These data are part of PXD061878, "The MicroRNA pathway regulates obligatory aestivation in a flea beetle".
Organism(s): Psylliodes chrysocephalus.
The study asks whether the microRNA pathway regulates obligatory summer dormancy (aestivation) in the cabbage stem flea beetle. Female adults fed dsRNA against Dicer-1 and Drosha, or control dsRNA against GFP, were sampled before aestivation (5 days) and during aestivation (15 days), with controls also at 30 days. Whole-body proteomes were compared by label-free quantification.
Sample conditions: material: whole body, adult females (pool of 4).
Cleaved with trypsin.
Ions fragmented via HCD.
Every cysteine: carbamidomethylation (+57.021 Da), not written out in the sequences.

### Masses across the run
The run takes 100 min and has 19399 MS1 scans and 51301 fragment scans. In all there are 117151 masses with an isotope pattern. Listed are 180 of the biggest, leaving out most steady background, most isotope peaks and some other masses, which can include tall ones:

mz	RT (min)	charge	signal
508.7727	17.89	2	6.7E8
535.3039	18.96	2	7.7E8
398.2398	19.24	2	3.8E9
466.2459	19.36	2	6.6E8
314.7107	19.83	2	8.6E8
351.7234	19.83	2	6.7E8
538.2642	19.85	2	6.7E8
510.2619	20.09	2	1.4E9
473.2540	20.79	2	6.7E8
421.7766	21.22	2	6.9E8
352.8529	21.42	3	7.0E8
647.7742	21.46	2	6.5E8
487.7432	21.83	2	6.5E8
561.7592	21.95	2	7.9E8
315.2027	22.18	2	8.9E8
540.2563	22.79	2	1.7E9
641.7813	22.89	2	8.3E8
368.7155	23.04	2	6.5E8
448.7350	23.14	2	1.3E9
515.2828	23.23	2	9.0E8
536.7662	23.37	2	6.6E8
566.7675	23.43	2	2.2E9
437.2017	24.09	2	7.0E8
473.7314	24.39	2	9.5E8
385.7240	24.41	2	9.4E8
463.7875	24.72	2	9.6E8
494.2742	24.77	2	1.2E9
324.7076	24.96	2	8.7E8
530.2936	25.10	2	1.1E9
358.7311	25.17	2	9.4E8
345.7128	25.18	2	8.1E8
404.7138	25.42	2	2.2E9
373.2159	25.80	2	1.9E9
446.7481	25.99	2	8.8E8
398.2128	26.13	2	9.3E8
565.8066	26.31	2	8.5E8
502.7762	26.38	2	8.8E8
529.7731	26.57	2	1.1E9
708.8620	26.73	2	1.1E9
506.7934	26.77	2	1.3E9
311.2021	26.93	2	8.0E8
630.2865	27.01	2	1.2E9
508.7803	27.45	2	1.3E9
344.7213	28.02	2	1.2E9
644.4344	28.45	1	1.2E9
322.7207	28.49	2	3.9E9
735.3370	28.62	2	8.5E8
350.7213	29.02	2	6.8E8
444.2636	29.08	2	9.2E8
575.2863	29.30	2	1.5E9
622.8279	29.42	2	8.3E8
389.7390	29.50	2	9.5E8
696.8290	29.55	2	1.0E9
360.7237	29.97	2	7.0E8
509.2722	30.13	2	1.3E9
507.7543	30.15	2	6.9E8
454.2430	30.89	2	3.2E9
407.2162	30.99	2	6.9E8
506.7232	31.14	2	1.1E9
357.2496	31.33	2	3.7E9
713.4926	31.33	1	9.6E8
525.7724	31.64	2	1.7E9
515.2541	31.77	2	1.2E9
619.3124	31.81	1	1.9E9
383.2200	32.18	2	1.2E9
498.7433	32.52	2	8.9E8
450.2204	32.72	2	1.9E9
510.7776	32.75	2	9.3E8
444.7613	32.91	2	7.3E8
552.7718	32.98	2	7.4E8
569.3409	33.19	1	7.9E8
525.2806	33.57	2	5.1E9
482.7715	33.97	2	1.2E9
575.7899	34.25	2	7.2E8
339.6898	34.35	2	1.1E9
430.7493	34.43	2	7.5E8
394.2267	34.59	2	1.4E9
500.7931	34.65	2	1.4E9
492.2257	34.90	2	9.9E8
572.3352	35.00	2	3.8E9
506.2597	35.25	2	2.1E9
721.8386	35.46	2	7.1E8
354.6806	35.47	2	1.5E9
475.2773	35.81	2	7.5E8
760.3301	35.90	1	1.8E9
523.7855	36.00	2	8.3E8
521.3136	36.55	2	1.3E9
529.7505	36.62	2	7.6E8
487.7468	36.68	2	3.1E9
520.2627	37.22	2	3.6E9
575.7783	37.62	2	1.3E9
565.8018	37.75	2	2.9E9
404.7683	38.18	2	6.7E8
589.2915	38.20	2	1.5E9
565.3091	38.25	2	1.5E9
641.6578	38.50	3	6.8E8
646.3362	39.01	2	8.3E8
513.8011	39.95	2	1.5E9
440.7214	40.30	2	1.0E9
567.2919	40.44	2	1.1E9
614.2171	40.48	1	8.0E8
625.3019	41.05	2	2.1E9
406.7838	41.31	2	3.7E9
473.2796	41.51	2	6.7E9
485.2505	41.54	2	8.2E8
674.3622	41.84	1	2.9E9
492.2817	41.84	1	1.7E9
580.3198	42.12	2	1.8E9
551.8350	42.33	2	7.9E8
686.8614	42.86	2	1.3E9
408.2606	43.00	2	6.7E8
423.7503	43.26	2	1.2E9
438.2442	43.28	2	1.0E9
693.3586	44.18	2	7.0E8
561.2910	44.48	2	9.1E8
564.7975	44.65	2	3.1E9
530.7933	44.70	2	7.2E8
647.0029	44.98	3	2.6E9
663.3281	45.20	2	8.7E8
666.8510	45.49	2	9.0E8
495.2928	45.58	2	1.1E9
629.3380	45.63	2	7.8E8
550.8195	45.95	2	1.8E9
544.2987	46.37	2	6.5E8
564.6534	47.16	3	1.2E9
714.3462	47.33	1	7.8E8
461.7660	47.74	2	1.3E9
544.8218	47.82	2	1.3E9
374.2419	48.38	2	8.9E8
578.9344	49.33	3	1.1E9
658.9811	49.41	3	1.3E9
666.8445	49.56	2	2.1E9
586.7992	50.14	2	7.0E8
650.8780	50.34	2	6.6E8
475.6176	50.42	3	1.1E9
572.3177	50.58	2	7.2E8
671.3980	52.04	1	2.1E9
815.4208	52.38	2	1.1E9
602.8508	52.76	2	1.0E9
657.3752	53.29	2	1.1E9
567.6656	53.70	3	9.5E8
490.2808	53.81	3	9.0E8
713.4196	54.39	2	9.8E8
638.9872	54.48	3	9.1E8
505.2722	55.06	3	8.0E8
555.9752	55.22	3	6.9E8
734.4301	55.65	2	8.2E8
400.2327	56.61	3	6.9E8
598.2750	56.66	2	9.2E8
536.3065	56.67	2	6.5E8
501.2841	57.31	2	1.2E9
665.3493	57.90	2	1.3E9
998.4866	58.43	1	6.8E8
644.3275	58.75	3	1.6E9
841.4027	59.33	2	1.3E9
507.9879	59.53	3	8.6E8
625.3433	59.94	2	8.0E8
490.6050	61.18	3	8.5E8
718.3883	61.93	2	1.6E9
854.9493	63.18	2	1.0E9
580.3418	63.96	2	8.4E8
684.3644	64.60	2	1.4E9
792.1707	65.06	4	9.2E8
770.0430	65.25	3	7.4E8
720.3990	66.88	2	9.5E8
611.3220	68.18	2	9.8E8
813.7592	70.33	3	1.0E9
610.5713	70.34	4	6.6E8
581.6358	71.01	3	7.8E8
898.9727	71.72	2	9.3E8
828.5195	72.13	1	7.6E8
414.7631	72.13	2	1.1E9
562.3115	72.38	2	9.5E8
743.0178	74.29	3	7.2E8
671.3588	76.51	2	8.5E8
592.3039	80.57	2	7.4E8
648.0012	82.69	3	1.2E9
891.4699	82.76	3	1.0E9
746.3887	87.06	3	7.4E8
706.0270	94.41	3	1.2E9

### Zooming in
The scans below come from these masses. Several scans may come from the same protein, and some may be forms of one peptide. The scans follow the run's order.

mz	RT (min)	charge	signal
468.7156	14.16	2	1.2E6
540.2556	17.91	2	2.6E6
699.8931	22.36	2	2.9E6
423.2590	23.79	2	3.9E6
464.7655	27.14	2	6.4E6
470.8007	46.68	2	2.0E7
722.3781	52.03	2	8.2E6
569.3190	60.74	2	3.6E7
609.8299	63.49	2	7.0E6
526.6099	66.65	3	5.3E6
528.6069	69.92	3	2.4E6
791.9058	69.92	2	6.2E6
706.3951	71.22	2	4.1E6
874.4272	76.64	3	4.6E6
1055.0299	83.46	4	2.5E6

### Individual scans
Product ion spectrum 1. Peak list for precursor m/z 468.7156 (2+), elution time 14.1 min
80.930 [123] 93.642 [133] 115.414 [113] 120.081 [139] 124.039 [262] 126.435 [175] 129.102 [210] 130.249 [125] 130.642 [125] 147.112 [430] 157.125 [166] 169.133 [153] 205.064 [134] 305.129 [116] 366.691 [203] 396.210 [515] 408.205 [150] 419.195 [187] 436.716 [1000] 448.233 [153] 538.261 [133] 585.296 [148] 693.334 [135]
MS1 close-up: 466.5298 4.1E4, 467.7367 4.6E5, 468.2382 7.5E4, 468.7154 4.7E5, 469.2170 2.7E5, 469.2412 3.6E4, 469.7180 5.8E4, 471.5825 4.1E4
Fragment annotation: no ion series assigned
Call: no peptide assigned

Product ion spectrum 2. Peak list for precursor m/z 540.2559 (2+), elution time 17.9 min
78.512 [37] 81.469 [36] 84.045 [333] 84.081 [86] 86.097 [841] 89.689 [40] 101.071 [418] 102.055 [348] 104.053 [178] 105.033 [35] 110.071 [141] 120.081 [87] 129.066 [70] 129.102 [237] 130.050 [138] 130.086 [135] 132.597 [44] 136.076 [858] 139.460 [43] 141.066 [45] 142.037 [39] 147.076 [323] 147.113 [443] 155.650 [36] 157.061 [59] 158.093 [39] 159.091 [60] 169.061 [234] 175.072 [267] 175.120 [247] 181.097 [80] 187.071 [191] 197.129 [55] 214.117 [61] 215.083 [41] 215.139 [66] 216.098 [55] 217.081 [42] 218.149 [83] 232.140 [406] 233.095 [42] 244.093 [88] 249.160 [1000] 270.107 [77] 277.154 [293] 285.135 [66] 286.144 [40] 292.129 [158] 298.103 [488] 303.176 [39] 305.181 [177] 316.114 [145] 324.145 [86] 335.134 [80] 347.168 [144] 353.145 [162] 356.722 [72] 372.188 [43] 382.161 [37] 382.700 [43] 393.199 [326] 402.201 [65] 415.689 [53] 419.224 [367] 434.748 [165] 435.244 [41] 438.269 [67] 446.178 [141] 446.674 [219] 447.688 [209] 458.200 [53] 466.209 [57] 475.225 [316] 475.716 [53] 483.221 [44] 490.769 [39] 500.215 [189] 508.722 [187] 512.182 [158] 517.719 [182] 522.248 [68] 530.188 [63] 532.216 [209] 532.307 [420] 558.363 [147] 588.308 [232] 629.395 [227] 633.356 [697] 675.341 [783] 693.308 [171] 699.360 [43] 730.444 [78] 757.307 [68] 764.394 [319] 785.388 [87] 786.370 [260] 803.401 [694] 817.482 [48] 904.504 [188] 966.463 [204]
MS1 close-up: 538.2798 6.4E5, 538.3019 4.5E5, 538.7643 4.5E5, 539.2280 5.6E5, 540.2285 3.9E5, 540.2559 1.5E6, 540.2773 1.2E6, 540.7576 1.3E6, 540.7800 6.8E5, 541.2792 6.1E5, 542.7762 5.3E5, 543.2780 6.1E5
Fragment annotation:
84.045 → imm E-18
84.081 → imm K-17
86.097 → imm L/I
102.055 → a1
104.053 → imm M
129.102 → y1-18
130.086 → y1-17
147.113 → y1
169.061 → b2-18
187.071 → b2
218.149 → y2
298.103 → b3-18
305.181 → y3
316.114 → b3
382.700 → y7^2
402.201 → y4-17
419.224 → y4
530.188 → b5-18
532.307 → y5
633.356 → y6
764.394 → y7
Call: EGEMTLNSAK 99%
From: Proteasome subunit alpha type (PSYICH_LOCUS15037, A0A9P0D806)

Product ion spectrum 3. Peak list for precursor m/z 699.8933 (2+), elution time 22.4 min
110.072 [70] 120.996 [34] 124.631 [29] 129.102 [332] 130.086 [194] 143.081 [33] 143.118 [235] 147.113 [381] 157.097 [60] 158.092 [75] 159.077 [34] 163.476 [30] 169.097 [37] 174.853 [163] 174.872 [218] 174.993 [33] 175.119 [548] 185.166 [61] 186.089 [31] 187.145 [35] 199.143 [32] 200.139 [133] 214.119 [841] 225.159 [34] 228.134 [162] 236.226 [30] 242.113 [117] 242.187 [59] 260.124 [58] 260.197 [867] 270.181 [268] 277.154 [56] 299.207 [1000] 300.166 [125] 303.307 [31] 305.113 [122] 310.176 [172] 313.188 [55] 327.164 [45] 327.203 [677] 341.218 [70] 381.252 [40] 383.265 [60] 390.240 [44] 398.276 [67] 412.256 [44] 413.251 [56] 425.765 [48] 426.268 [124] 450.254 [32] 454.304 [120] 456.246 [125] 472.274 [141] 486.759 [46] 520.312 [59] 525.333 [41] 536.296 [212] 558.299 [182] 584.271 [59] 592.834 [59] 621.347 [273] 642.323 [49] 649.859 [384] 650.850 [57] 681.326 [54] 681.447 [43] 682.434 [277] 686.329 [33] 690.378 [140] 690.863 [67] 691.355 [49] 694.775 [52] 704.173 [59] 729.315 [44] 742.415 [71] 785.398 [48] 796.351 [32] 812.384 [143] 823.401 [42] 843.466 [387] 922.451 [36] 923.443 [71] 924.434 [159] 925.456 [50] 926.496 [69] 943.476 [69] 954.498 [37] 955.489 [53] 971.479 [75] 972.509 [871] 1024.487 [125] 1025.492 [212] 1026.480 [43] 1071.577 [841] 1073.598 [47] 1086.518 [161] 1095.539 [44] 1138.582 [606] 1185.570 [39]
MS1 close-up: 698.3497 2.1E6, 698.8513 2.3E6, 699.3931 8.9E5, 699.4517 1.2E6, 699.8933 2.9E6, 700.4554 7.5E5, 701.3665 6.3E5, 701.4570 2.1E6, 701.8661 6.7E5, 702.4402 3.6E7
Fragment annotation:
129.102 → a2
130.086 → y1-17
147.113 → y1
157.097 → b2
214.119 → b3
228.134 → GGI internal
242.187 → y2-18
260.197 → y2
270.181 → GIV internal
299.207 → a4
327.203 → b4
398.276 → a5
426.268 → b5
472.274 → y4
486.759 → y8^2
536.296 → y9^2
592.834 → y10^2
621.347 → y11^2
649.859 → y12^2
690.378 → p-18^2
742.415 → y6
843.466 → y7
926.496 → b9
954.498 → y8-18
955.489 → y8-17
972.509 → y8
1071.577 → y9
1138.582 → b11
Call: VGGIVETNRPDLK selected as M+1 99%
From: 26S proteasome non-ATPase regulatory subunit 6 (PSYICH_LOCUS15534, A0A9P0GLI5)

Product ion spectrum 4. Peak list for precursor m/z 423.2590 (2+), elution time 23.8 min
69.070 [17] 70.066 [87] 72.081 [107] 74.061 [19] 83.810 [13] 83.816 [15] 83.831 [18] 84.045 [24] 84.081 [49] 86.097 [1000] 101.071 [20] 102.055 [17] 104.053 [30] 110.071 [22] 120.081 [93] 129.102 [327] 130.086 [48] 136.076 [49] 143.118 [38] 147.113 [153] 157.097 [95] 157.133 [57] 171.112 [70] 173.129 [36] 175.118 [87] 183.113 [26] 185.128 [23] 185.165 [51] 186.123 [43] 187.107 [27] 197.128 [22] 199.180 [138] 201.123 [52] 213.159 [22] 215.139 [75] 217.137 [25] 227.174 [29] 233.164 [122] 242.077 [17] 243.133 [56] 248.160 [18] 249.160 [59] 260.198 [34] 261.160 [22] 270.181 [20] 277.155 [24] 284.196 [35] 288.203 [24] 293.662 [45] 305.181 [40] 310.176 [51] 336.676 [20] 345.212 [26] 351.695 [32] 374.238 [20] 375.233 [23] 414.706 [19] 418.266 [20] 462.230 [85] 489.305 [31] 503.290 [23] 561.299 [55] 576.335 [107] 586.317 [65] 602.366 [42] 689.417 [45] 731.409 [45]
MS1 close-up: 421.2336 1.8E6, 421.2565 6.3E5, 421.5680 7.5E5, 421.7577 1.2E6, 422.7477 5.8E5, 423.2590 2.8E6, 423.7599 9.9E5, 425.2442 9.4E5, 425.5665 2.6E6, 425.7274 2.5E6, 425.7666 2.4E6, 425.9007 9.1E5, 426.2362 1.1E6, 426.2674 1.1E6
Fragment annotation:
72.081 → imm V
74.061 → imm T
84.081 → imm K-17
86.097 → imm L/I
129.102 → a2
130.086 → y1-17
143.118 → IG-28 internal
147.113 → y1
157.097 → b2
157.133 → AI-28 internal
171.112 → IG internal
185.128 → AI internal
185.165 → VI-28 internal
201.123 → y4-17^2
213.159 → VI internal
248.160 → y2
270.181 → b3
305.181 → y3
345.212 → y7^2
418.266 → y4
489.305 → y5
576.335 → y6
689.417 → y7
Call: GVISAIGTK 99%
From: Rieske domain-containing protein (PSYICH_LOCUS3349, A0A9P0CKT7)

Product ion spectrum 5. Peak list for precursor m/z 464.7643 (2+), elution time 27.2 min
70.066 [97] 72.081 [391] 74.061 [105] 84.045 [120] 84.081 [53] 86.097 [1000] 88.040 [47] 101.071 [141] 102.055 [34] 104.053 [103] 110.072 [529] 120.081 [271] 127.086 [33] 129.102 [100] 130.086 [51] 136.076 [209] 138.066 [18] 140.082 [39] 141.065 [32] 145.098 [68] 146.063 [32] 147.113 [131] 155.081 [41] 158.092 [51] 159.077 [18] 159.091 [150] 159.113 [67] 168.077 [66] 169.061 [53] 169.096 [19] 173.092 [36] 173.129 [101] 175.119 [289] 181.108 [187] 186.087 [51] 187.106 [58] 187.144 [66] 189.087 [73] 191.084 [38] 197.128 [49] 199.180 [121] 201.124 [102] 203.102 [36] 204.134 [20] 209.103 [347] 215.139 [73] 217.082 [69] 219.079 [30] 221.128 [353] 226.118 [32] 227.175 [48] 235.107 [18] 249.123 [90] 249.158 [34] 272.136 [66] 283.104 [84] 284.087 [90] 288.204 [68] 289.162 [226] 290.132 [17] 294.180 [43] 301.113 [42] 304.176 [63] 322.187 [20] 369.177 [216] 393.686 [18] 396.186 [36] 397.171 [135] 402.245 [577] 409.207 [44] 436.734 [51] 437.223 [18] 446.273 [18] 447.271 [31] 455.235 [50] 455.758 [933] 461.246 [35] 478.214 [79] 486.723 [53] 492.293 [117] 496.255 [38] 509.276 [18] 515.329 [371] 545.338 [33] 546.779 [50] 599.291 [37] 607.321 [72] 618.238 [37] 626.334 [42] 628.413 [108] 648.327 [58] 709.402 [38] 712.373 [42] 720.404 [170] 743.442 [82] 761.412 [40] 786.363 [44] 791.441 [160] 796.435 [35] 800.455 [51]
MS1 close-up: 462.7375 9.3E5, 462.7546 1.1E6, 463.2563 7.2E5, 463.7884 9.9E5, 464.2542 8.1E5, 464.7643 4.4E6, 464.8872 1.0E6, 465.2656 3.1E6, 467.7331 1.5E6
Fragment annotation:
84.045 → imm Q-17
86.097 → imm L/I
88.040 → imm D
101.071 → a1
158.092 → a2
168.077 → b2-18
169.061 → b2-17
175.119 → y1
186.087 → b2
199.180 → LL-28 internal
227.175 → LL internal
272.136 → y2-17
283.104 → b3-18
284.087 → b3-17
289.162 → y2
301.113 → b3
396.186 → b4-18
397.171 → b4-17
402.245 → y3
455.758 → p-18^2
509.276 → b5-18
515.329 → y4
628.413 → y5
743.442 → y6
800.455 → y7
Call: QGDLLLNR 99%
From: 26S proteasome non-ATPase regulatory subunit 6 (PSYICH_LOCUS15534, A0A9P0GLI5)
Probably mixed in: HAIDGLFR/2 at m/z 464.76, with b2 209.103, b3 322.187, y4 492.293, b6 607.321, y6 720.404, y7 791.441

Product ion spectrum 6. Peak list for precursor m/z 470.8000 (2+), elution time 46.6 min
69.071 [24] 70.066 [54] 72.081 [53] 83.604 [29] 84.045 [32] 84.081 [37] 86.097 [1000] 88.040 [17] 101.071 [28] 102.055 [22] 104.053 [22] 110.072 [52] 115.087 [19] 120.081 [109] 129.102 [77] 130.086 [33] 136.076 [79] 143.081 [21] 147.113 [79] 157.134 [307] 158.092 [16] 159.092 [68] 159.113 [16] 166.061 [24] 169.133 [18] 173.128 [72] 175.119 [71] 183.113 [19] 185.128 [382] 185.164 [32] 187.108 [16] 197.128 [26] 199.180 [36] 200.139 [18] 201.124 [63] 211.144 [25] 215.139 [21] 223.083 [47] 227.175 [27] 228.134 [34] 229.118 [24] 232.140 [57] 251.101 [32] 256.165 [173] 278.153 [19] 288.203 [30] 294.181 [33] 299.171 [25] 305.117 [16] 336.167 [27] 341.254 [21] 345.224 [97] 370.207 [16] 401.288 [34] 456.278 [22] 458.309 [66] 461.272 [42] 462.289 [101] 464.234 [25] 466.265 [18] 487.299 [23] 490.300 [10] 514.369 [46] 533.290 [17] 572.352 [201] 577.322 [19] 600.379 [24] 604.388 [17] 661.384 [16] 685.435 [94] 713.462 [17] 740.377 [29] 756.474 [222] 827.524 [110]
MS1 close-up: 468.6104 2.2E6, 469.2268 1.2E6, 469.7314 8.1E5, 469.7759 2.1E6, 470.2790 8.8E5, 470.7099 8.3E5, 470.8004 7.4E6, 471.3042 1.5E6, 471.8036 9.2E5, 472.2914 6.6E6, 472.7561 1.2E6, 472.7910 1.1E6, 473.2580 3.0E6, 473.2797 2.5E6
Fragment annotation:
86.097 → imm L/I
115.087 → AA-28 internal
143.081 → AA internal
157.134 → a2
158.092 → y1-17
175.119 → y1
185.128 → b2
199.180 → IL-28 internal
200.139 → LN-28 internal
227.175 → IL internal
228.134 → LN internal
232.140 → y2
256.165 → b3
299.171 → ALN internal
345.224 → y3
370.207 → AALN internal
458.309 → y4
462.289 → p-17^2
466.265 → b5-17
572.352 → y5
685.435 → y6
756.474 → y7
Call: IAALNILGR 99%
From: Rieske domain-containing protein (PSYICH_LOCUS3349, A0A9P0CKT7)

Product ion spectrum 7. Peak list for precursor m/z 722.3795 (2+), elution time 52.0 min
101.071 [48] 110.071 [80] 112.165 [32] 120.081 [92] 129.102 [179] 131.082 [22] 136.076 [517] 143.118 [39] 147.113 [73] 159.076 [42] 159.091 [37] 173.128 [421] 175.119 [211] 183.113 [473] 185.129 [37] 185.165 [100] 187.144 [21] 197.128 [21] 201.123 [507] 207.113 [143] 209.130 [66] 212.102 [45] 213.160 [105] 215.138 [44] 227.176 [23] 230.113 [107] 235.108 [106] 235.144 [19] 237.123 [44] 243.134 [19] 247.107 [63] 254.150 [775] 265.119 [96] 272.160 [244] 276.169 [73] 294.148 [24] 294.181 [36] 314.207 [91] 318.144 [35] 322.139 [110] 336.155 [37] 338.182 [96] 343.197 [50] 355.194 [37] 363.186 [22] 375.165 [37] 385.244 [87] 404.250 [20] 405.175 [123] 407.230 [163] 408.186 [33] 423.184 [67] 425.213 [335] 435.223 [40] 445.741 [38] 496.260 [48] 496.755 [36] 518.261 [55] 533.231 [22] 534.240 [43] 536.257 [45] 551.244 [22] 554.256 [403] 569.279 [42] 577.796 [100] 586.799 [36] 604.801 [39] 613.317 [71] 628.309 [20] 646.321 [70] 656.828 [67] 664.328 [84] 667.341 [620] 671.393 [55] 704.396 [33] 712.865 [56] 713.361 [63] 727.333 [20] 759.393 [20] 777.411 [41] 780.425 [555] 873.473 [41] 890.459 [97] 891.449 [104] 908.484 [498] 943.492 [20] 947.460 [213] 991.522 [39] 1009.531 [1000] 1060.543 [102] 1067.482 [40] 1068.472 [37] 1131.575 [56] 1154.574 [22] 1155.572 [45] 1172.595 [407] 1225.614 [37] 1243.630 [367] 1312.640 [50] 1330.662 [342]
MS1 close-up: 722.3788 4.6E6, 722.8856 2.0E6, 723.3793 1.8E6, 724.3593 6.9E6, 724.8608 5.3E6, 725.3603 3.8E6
Fragment annotation:
101.071 → imm Q
131.082 → SA-28 internal
136.076 → imm Y
159.076 → SA internal
173.128 → a2
175.119 → y1
183.113 → b2-18
201.123 → b2
207.113 → AY-28 internal
212.102 → TQ-18 internal
215.138 → LE-28 internal
227.176 → LL internal
230.113 → TQ internal
235.108 → AY internal
237.123 → YT-28 internal
243.134 → LE internal
247.107 → YT-18 internal
254.150 → b3-18
265.119 → YT internal
272.160 → b3
318.144 → AYT-18 internal
322.139 → SAY internal
336.155 → AYT internal
338.182 → y2
343.197 → TQL internal
407.230 → a4
408.186 → y3-17
423.184 → SAYT internal
425.213 → y3
435.223 → b4
445.741 → y7-18^2
496.260 → y8-18^2
496.755 → y8-17^2
518.261 → b5-18
554.256 → y4
577.796 → y9-18^2
586.799 → y9^2
613.317 → y10-18^2
646.321 → b6-18
656.828 → y11-18^2
664.328 → b6
667.341 → y5
777.411 → b7
780.425 → y6
873.473 → b8-17
891.449 → y7-17
908.484 → y7
991.522 → y8-18
1009.531 → y8
1154.574 → y9-18
1155.572 → y9-17
1172.595 → y9
1225.614 → y10-18
1243.630 → y10
1330.662 → y11
Call: ISAYTQLLESYR 99%
From: 26S proteasome non-ATPase regulatory subunit 6 (PSYICH_LOCUS15534, A0A9P0GLI5)

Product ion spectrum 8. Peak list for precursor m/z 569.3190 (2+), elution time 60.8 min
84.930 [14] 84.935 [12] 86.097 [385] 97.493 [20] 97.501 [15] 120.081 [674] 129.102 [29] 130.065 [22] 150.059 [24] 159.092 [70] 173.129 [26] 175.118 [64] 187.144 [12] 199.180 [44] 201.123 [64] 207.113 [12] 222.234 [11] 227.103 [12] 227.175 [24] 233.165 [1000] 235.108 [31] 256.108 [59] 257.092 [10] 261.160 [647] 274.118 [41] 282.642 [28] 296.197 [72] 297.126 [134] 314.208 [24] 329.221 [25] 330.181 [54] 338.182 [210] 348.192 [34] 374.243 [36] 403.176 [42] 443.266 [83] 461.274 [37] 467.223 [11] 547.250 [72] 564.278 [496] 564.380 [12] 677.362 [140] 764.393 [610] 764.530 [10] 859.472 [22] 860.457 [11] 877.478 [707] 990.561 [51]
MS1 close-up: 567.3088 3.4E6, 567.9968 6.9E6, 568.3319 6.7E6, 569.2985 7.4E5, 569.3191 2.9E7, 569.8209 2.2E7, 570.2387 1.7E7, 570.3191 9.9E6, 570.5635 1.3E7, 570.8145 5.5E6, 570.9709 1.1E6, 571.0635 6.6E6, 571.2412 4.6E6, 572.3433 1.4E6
Fragment annotation:
86.097 → imm L/I
120.081 → imm F
173.129 → LS-28 internal
175.118 → y1
199.180 → LL-28 internal
201.123 → LS internal
227.103 → PE internal
227.175 → LL internal
233.165 → a2
261.160 → b2
282.642 → y4^2
296.197 → LLS-18 internal
314.208 → LLS internal
330.181 → y5-18^2
338.182 → y2
374.243 → b3
443.266 → b4-18
461.274 → b4
467.223 → y3
547.250 → y4-17
564.278 → y4
677.362 → y5
764.393 → y6
859.472 → y7-18
860.457 → y7-17
877.478 → y7
990.561 → y8
Call: FLLSLPEYR 99%
From: 26S proteasome non-ATPase regulatory subunit 6 (PSYICH_LOCUS15534, A0A9P0GLI5)

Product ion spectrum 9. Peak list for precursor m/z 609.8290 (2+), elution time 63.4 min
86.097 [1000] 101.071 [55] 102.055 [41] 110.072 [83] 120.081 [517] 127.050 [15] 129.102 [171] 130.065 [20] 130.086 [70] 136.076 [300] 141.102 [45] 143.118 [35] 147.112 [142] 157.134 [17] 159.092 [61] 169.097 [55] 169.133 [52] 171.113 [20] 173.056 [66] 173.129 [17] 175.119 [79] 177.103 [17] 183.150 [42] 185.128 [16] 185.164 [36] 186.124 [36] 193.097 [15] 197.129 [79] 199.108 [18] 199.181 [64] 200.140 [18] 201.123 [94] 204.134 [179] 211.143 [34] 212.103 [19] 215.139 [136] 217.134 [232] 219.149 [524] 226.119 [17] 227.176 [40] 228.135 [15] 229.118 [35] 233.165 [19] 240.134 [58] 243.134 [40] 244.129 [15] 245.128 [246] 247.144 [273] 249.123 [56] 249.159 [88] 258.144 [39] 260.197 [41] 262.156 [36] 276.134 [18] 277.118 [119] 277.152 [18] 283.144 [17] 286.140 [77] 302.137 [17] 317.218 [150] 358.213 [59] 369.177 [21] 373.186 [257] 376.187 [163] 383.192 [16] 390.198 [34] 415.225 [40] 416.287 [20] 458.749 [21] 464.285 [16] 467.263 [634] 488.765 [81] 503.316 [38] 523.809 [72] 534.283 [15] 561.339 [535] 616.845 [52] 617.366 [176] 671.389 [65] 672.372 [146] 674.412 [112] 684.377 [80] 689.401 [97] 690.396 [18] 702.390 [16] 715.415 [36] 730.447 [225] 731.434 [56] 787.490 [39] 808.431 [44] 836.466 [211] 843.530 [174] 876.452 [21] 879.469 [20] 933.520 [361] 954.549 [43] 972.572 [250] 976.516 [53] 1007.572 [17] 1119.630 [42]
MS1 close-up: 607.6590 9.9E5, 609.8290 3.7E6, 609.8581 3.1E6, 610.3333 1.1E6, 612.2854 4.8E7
Fragment annotation:
86.097 → imm L/I
101.071 → imm Q
120.081 → imm F
129.102 → y1-18
130.086 → y1-17
143.118 → LG-28 internal
147.112 → y1
171.113 → LG internal
173.056 → b2
183.150 → LP-28 internal
186.124 → y2-18
201.123 → DL-28 internal
204.134 → y2
211.143 → LP internal
217.134 → PF-28 internal
226.119 → QP internal
229.118 → DL internal
245.128 → PF internal
258.144 → a3
276.134 → FQ internal
286.140 → b3
317.218 → y3
358.213 → LPF internal
373.186 → PFQ internal
383.192 → b4
458.749 → y8-17^2
464.285 → y4
467.263 → y8^2
523.809 → y9^2
561.339 → y5
672.372 → y6-17
689.401 → y6
836.466 → y7
933.520 → y8
Call: GDLPFQPFLGK 99%
From: Rieske domain-containing protein (PSYICH_LOCUS3349, A0A9P0CKT7)
Probably mixed in: VFEILNSVGIK/2 at m/z 609.86, with b2 247.144, y2 260.197, b3 376.187, y4 416.287, y5 503.316, y6 617.366, y7 730.447, y8 843.530, y9 972.572

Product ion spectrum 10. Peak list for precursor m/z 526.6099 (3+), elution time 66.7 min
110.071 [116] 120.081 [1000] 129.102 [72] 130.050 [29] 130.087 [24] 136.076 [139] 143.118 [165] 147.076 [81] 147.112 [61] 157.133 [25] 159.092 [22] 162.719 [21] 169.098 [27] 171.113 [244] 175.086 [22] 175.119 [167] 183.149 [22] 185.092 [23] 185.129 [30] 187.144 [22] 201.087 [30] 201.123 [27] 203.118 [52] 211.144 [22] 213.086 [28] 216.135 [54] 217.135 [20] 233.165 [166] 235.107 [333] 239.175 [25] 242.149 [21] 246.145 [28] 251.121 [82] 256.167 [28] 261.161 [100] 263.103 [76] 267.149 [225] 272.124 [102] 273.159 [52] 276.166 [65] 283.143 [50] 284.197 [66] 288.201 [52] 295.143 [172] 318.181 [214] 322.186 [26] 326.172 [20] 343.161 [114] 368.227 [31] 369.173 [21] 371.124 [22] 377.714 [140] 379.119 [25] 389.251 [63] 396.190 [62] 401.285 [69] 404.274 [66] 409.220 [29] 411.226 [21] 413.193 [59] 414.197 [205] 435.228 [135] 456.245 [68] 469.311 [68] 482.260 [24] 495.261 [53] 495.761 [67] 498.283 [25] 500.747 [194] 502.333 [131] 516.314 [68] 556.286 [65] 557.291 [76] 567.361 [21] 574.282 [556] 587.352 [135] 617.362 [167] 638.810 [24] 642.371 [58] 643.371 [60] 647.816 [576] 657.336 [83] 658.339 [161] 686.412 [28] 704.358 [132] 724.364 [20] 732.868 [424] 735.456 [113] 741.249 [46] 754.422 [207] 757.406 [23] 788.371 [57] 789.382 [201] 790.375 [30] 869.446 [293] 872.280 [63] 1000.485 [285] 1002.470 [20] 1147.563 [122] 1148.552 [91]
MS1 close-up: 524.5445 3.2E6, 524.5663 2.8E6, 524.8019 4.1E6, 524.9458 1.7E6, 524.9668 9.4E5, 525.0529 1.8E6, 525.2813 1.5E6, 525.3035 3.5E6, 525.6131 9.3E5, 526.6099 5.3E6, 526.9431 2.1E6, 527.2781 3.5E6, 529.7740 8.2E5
Fragment annotation:
110.071 → imm H
120.081 → imm F
143.118 → a2
171.113 → b2
175.119 → y1
233.165 → LF-28 internal
261.161 → LF internal
267.149 → FF-28 internal
276.166 → y2
284.197 → b3
295.143 → FF internal
318.181 → GLF internal
377.714 → y6^2
389.251 → y3
435.228 → y7^2
500.747 → y8^2
502.333 → y4
574.282 → y9^2
617.362 → y5
638.810 → y10-18^2
647.816 → y10^2
704.358 → y11^2
732.868 → y12^2
754.422 → y6
869.446 → y7
1000.485 → y8
1147.563 → y9
Call: IGLFFMDHDLITR 99%
From: 26S proteasome non-ATPase regulatory subunit 6 (PSYICH_LOCUS15534, A0A9P0GLI5)

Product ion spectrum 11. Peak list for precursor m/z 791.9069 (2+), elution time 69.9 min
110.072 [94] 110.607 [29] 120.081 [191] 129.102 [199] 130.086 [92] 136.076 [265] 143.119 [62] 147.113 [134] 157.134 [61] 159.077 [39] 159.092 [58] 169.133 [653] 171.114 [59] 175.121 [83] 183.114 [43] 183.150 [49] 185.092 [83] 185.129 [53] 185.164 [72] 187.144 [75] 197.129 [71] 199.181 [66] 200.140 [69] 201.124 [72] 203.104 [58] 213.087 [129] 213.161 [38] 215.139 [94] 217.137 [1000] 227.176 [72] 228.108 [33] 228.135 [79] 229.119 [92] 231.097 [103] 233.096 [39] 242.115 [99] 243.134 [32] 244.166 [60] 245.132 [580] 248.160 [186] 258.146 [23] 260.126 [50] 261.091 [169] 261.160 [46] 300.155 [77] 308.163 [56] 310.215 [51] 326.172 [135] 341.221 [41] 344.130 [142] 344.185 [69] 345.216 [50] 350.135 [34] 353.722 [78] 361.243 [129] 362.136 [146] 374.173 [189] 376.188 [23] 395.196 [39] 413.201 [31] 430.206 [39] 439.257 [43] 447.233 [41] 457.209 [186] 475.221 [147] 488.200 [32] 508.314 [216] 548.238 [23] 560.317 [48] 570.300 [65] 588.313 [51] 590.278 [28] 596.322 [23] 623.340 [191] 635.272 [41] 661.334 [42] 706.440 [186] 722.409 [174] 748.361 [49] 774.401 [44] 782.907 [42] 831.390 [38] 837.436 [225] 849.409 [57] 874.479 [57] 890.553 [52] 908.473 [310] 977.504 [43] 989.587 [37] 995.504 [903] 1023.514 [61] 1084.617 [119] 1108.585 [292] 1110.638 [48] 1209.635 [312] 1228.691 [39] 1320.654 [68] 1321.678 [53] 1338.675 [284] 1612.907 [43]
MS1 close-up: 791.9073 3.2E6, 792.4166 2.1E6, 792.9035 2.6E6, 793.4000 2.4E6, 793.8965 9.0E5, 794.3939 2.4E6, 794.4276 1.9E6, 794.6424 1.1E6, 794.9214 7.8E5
Fragment annotation:
120.081 → imm F
129.102 → y1-18
130.086 → y1-17
147.113 → y1
159.077 → SA internal
183.114 → LS-18 internal
187.144 → TL-28 internal
197.129 → TL-18 internal
201.124 → LS internal
203.104 → ET-28 internal
213.087 → ET-18 internal
215.139 → TL internal
217.137 → a2
231.097 → ET internal
233.096 → ME-28 internal
245.132 → b2
248.160 → y2
261.091 → ME internal
261.160 → FL internal
326.172 → ETL-18 internal
344.130 → MET-18 internal
344.185 → ETL internal
361.243 → y3
362.136 → MET internal
374.173 → b3
376.188 → DFL internal
457.209 → b4-18
475.221 → b4
508.314 → y4
570.300 → b5-18
588.313 → b5
596.322 → y11-18^2
623.340 → y5
661.334 → y12-17^2
722.409 → y6
782.907 → p-18^2
837.436 → y7
908.473 → y8
977.504 → y9-18
995.504 → y9
1108.585 → y10
1209.635 → y11
1320.654 → y12-18
1338.675 → y12
Call: LMETLSADVDFLTK 99%
From: 1-phosphatidylinositol-5-phosphate 4-kinase (PSYICH_LOCUS12686, A0A9P0D5T8)

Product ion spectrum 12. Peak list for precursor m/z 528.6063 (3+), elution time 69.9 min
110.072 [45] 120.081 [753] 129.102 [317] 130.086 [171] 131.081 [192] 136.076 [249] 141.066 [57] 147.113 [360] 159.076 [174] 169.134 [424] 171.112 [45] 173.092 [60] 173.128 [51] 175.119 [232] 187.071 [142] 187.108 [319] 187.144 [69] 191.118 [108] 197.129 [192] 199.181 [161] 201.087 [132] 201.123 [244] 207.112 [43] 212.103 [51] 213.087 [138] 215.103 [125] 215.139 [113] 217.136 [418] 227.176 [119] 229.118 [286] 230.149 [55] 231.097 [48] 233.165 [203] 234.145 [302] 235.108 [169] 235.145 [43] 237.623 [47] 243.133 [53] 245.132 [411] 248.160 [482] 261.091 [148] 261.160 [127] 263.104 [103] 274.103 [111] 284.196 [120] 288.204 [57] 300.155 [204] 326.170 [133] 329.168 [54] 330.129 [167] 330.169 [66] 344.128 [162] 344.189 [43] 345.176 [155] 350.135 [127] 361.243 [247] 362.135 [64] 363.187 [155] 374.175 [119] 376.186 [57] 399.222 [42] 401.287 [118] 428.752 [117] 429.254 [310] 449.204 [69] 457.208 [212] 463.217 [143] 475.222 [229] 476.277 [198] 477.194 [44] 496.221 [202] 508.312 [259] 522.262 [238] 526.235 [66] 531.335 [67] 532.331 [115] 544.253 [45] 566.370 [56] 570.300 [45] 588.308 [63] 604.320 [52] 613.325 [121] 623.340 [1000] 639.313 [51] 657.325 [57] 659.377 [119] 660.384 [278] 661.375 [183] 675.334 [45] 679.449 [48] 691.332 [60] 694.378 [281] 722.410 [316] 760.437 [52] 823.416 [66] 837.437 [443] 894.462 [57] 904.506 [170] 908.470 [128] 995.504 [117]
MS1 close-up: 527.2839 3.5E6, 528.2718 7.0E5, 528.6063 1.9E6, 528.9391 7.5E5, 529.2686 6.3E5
Fragment annotation:
120.081 → imm F
129.102 → y1-18
130.086 → y1-17
147.113 → y1
217.136 → a2
230.149 → y2-18
245.132 → b2
248.160 → y2
274.103 → SAD internal
330.129 → DVD internal
344.128 → MET-18 internal
361.243 → y3
362.135 → MET internal
374.175 → b3
376.186 → DFL internal
457.208 → b4-18
475.222 → b4
508.312 → y4
570.300 → b5-18
588.308 → b5
623.340 → y5
657.325 → b6-18
675.334 → b6
722.410 → y6
837.437 → y7
908.470 → y8
995.504 → y9
Call: LMETLSADVDFLTK selected as M+1 99%
From: 1-phosphatidylinositol-5-phosphate 4-kinase (PSYICH_LOCUS12686, A0A9P0D5T8)

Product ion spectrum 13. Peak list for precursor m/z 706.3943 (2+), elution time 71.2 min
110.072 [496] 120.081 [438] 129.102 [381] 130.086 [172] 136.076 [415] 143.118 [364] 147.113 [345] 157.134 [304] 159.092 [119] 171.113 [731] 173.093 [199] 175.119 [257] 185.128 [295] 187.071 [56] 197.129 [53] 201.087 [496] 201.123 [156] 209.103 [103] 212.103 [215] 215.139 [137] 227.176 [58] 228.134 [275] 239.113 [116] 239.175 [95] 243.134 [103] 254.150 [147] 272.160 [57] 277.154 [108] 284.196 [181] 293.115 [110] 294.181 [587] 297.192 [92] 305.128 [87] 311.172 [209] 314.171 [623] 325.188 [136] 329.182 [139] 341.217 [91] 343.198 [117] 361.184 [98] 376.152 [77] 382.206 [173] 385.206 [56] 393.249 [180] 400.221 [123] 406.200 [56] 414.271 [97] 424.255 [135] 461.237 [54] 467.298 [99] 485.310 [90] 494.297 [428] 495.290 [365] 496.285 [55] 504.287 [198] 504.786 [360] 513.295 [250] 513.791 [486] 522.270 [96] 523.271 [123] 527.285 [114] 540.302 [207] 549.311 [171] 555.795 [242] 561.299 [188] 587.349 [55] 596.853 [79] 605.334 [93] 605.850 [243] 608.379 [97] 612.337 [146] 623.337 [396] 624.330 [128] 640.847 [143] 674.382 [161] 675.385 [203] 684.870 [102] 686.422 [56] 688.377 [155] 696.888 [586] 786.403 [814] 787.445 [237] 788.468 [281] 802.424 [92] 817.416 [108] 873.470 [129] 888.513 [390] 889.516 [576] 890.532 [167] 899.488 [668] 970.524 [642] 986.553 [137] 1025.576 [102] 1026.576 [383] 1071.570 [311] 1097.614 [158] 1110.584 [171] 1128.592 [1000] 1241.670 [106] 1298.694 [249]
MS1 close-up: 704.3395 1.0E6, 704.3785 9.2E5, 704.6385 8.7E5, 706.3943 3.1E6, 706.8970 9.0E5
Fragment annotation:
120.081 → imm F
129.102 → y1-18
130.086 → y1-17
136.076 → imm Y
143.118 → a2
147.113 → y1
157.134 → AL-28 internal
171.113 → b2
173.093 → TA internal
185.128 → AL internal
201.123 → TV internal
228.134 → GLG internal
254.150 → LGT-18 internal
272.160 → LGT internal
277.154 → y2-17
284.196 → b3
293.115 → YE internal
294.181 → y2
329.182 → GLGT internal
341.217 → b4
343.198 → LGTA internal
393.249 → y3
406.200 → LYE internal
424.255 → b5-18
494.297 → y4
495.290 → b6-18
527.285 → y9-18^2
555.795 → y10-18^2
605.334 → y5-18
608.379 → b7-18
612.337 → y11-18^2
623.337 → y5
640.847 → y12-18^2
786.403 → y6
899.488 → y7
970.524 → y8
1071.570 → y9
1110.584 → y10-18
1128.592 → y10
1241.670 → y11
1298.694 → y12
Call: LGLGTALYETVFK 99%
From: histone acetyltransferase (PSYICH_LOCUS14951, A0A9P0DFV9)

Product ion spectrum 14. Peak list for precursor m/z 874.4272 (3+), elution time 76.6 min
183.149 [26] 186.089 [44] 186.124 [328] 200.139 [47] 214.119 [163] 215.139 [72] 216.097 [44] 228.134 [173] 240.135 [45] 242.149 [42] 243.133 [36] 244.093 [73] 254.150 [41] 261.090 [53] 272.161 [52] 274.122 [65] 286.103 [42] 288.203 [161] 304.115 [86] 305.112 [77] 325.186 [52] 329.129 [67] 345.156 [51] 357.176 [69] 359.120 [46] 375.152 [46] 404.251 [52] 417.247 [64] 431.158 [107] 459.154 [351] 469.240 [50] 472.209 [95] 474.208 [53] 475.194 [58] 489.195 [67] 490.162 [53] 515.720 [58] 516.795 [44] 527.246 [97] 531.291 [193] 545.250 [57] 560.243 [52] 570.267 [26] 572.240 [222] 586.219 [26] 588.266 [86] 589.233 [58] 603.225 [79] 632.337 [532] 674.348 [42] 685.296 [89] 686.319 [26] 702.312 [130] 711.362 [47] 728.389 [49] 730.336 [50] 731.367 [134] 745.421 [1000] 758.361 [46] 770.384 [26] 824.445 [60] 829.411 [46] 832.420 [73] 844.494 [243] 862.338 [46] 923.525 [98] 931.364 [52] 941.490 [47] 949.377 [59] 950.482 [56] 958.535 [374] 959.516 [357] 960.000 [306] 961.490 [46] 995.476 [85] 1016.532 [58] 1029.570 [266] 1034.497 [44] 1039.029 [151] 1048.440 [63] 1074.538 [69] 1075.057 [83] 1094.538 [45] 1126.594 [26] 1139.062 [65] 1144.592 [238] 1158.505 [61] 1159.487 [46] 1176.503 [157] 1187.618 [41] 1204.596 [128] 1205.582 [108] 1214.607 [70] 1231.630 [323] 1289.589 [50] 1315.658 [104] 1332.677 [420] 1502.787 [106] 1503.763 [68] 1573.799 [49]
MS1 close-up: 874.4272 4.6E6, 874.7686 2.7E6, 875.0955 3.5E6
Fragment annotation:
186.089 → AN internal
186.124 → NV-28 internal
200.139 → a2
214.119 → NV internal
215.139 → IT internal
216.097 → TN internal
228.134 → b2
242.149 → AGI internal
243.133 → EL internal
244.093 → NE internal
254.150 → GIT-18 internal
272.161 → GIT internal
286.103 → TSD-18 internal
288.203 → y2
304.115 → TSD internal
357.176 → b3
359.120 → NED internal
375.152 → TSDA internal
417.247 → y3
472.209 → b4
490.162 → NEDM internal
531.291 → y4
586.219 → b5-17
632.337 → y5
702.312 → b6
728.389 → y6-17
745.421 → y6
844.494 → y7
862.338 → b7
931.364 → b8-18
949.377 → b8
958.535 → y8
1029.570 → y9
1048.440 → b9
1126.594 → y10-18
1144.592 → y10
1158.505 → b11-18
1159.487 → b11-17
1176.503 → b11
1214.607 → y11-17
1231.630 → y11
1289.589 → b12
1315.658 → y12-17
1332.677 → y12
1502.787 → y14
Call: LNEDMVCSVAGITSDANVLTNELR 99%
From: Proteasome subunit alpha type (PSYICH_LOCUS15037, A0A9P0D806)

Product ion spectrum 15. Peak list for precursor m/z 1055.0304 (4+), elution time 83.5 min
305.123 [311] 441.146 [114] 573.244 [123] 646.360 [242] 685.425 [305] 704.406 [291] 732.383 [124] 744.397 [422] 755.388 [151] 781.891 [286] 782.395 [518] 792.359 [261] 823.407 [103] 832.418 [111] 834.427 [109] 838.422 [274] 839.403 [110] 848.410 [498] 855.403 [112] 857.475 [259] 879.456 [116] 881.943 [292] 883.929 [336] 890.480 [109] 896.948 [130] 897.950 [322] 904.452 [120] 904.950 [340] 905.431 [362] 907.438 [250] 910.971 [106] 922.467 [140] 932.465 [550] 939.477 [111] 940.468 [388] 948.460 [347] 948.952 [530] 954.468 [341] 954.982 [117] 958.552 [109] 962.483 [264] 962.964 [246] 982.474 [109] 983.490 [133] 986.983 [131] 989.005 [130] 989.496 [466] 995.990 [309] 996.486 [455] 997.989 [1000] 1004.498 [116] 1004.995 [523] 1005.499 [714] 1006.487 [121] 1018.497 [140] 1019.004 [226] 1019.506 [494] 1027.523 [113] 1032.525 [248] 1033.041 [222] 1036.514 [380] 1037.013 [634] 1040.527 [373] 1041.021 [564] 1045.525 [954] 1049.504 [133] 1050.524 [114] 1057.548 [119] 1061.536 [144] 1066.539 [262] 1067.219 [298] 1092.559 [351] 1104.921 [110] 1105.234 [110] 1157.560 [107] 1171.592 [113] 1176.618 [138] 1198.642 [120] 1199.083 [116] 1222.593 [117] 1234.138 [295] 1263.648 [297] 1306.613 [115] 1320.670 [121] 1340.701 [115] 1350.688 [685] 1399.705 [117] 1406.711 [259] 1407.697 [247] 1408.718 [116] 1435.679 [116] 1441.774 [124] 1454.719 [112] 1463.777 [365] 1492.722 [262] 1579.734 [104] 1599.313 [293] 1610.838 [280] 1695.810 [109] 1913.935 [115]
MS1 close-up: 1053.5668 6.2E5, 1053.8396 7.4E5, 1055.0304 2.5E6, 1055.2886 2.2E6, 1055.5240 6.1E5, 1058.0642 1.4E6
Fragment annotation: no ion series assigned
Call: no peptide assigned

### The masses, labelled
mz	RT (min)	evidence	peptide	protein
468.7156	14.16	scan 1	unknown	-
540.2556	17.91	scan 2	EGEMTLNSAK	Proteasome subunit alpha type (A0A9P0D806)
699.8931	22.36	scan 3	VGGIVETNRPDLK selected as M+1	26S proteasome non-ATPase regulatory subunit 6 (A0A9P0GLI5)
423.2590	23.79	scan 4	GVISAIGTK	Rieske domain-containing protein (A0A9P0CKT7)
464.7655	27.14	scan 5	QGDLLLNR	26S proteasome non-ATPase regulatory subunit 6 (A0A9P0GLI5)
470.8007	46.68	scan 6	IAALNILGR	Rieske domain-containing protein (A0A9P0CKT7)
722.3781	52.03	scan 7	ISAYTQLLESYR	26S proteasome non-ATPase regulatory subunit 6 (A0A9P0GLI5)
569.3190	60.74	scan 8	FLLSLPEYR	26S proteasome non-ATPase regulatory subunit 6 (A0A9P0GLI5)
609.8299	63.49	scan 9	GDLPFQPFLGK	Rieske domain-containing protein (A0A9P0CKT7)
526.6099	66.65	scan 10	IGLFFMDHDLITR	26S proteasome non-ATPase regulatory subunit 6 (A0A9P0GLI5)
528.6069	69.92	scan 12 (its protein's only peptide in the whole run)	LMETLSADVDFLTK selected as M+1	1-phosphatidylinositol-5-phosphate 4-kinase (A0A9P0D5T8) (rests on one peptide)
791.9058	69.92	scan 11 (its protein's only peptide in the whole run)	LMETLSADVDFLTK	1-phosphatidylinositol-5-phosphate 4-kinase (A0A9P0D5T8) (rests on one peptide)
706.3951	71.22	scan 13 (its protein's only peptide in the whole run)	LGLGTALYETVFK	histone acetyltransferase (A0A9P0DFV9) (rests on one peptide)
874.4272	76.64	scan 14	LNEDMVCSVAGITSDANVLTNELR	Proteasome subunit alpha type (A0A9P0D806)
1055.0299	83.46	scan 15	unknown	-

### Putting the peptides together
- Scans 2 and 14: 2 peptides of Proteasome subunit alpha type (PSYICH_LOCUS15037, A0A9P0D806). These scans cover residues 68-91 and 181-190 of its 259 residues.
- Scans 3, 5, 7, 8 and 10: 5 peptides of 26S proteasome non-ATPase regulatory subunit 6 (PSYICH_LOCUS15534, A0A9P0GLI5). These scans cover residues 24-32, 147-159, 301-312, 350-362 and 372-379 of its 389 residues.
- Scans 4, 6 and 9: 3 peptides of Rieske domain-containing protein (PSYICH_LOCUS3349, A0A9P0CKT7). These scans cover residues 65-73, 325-335 and 457-465 of its 560 residues.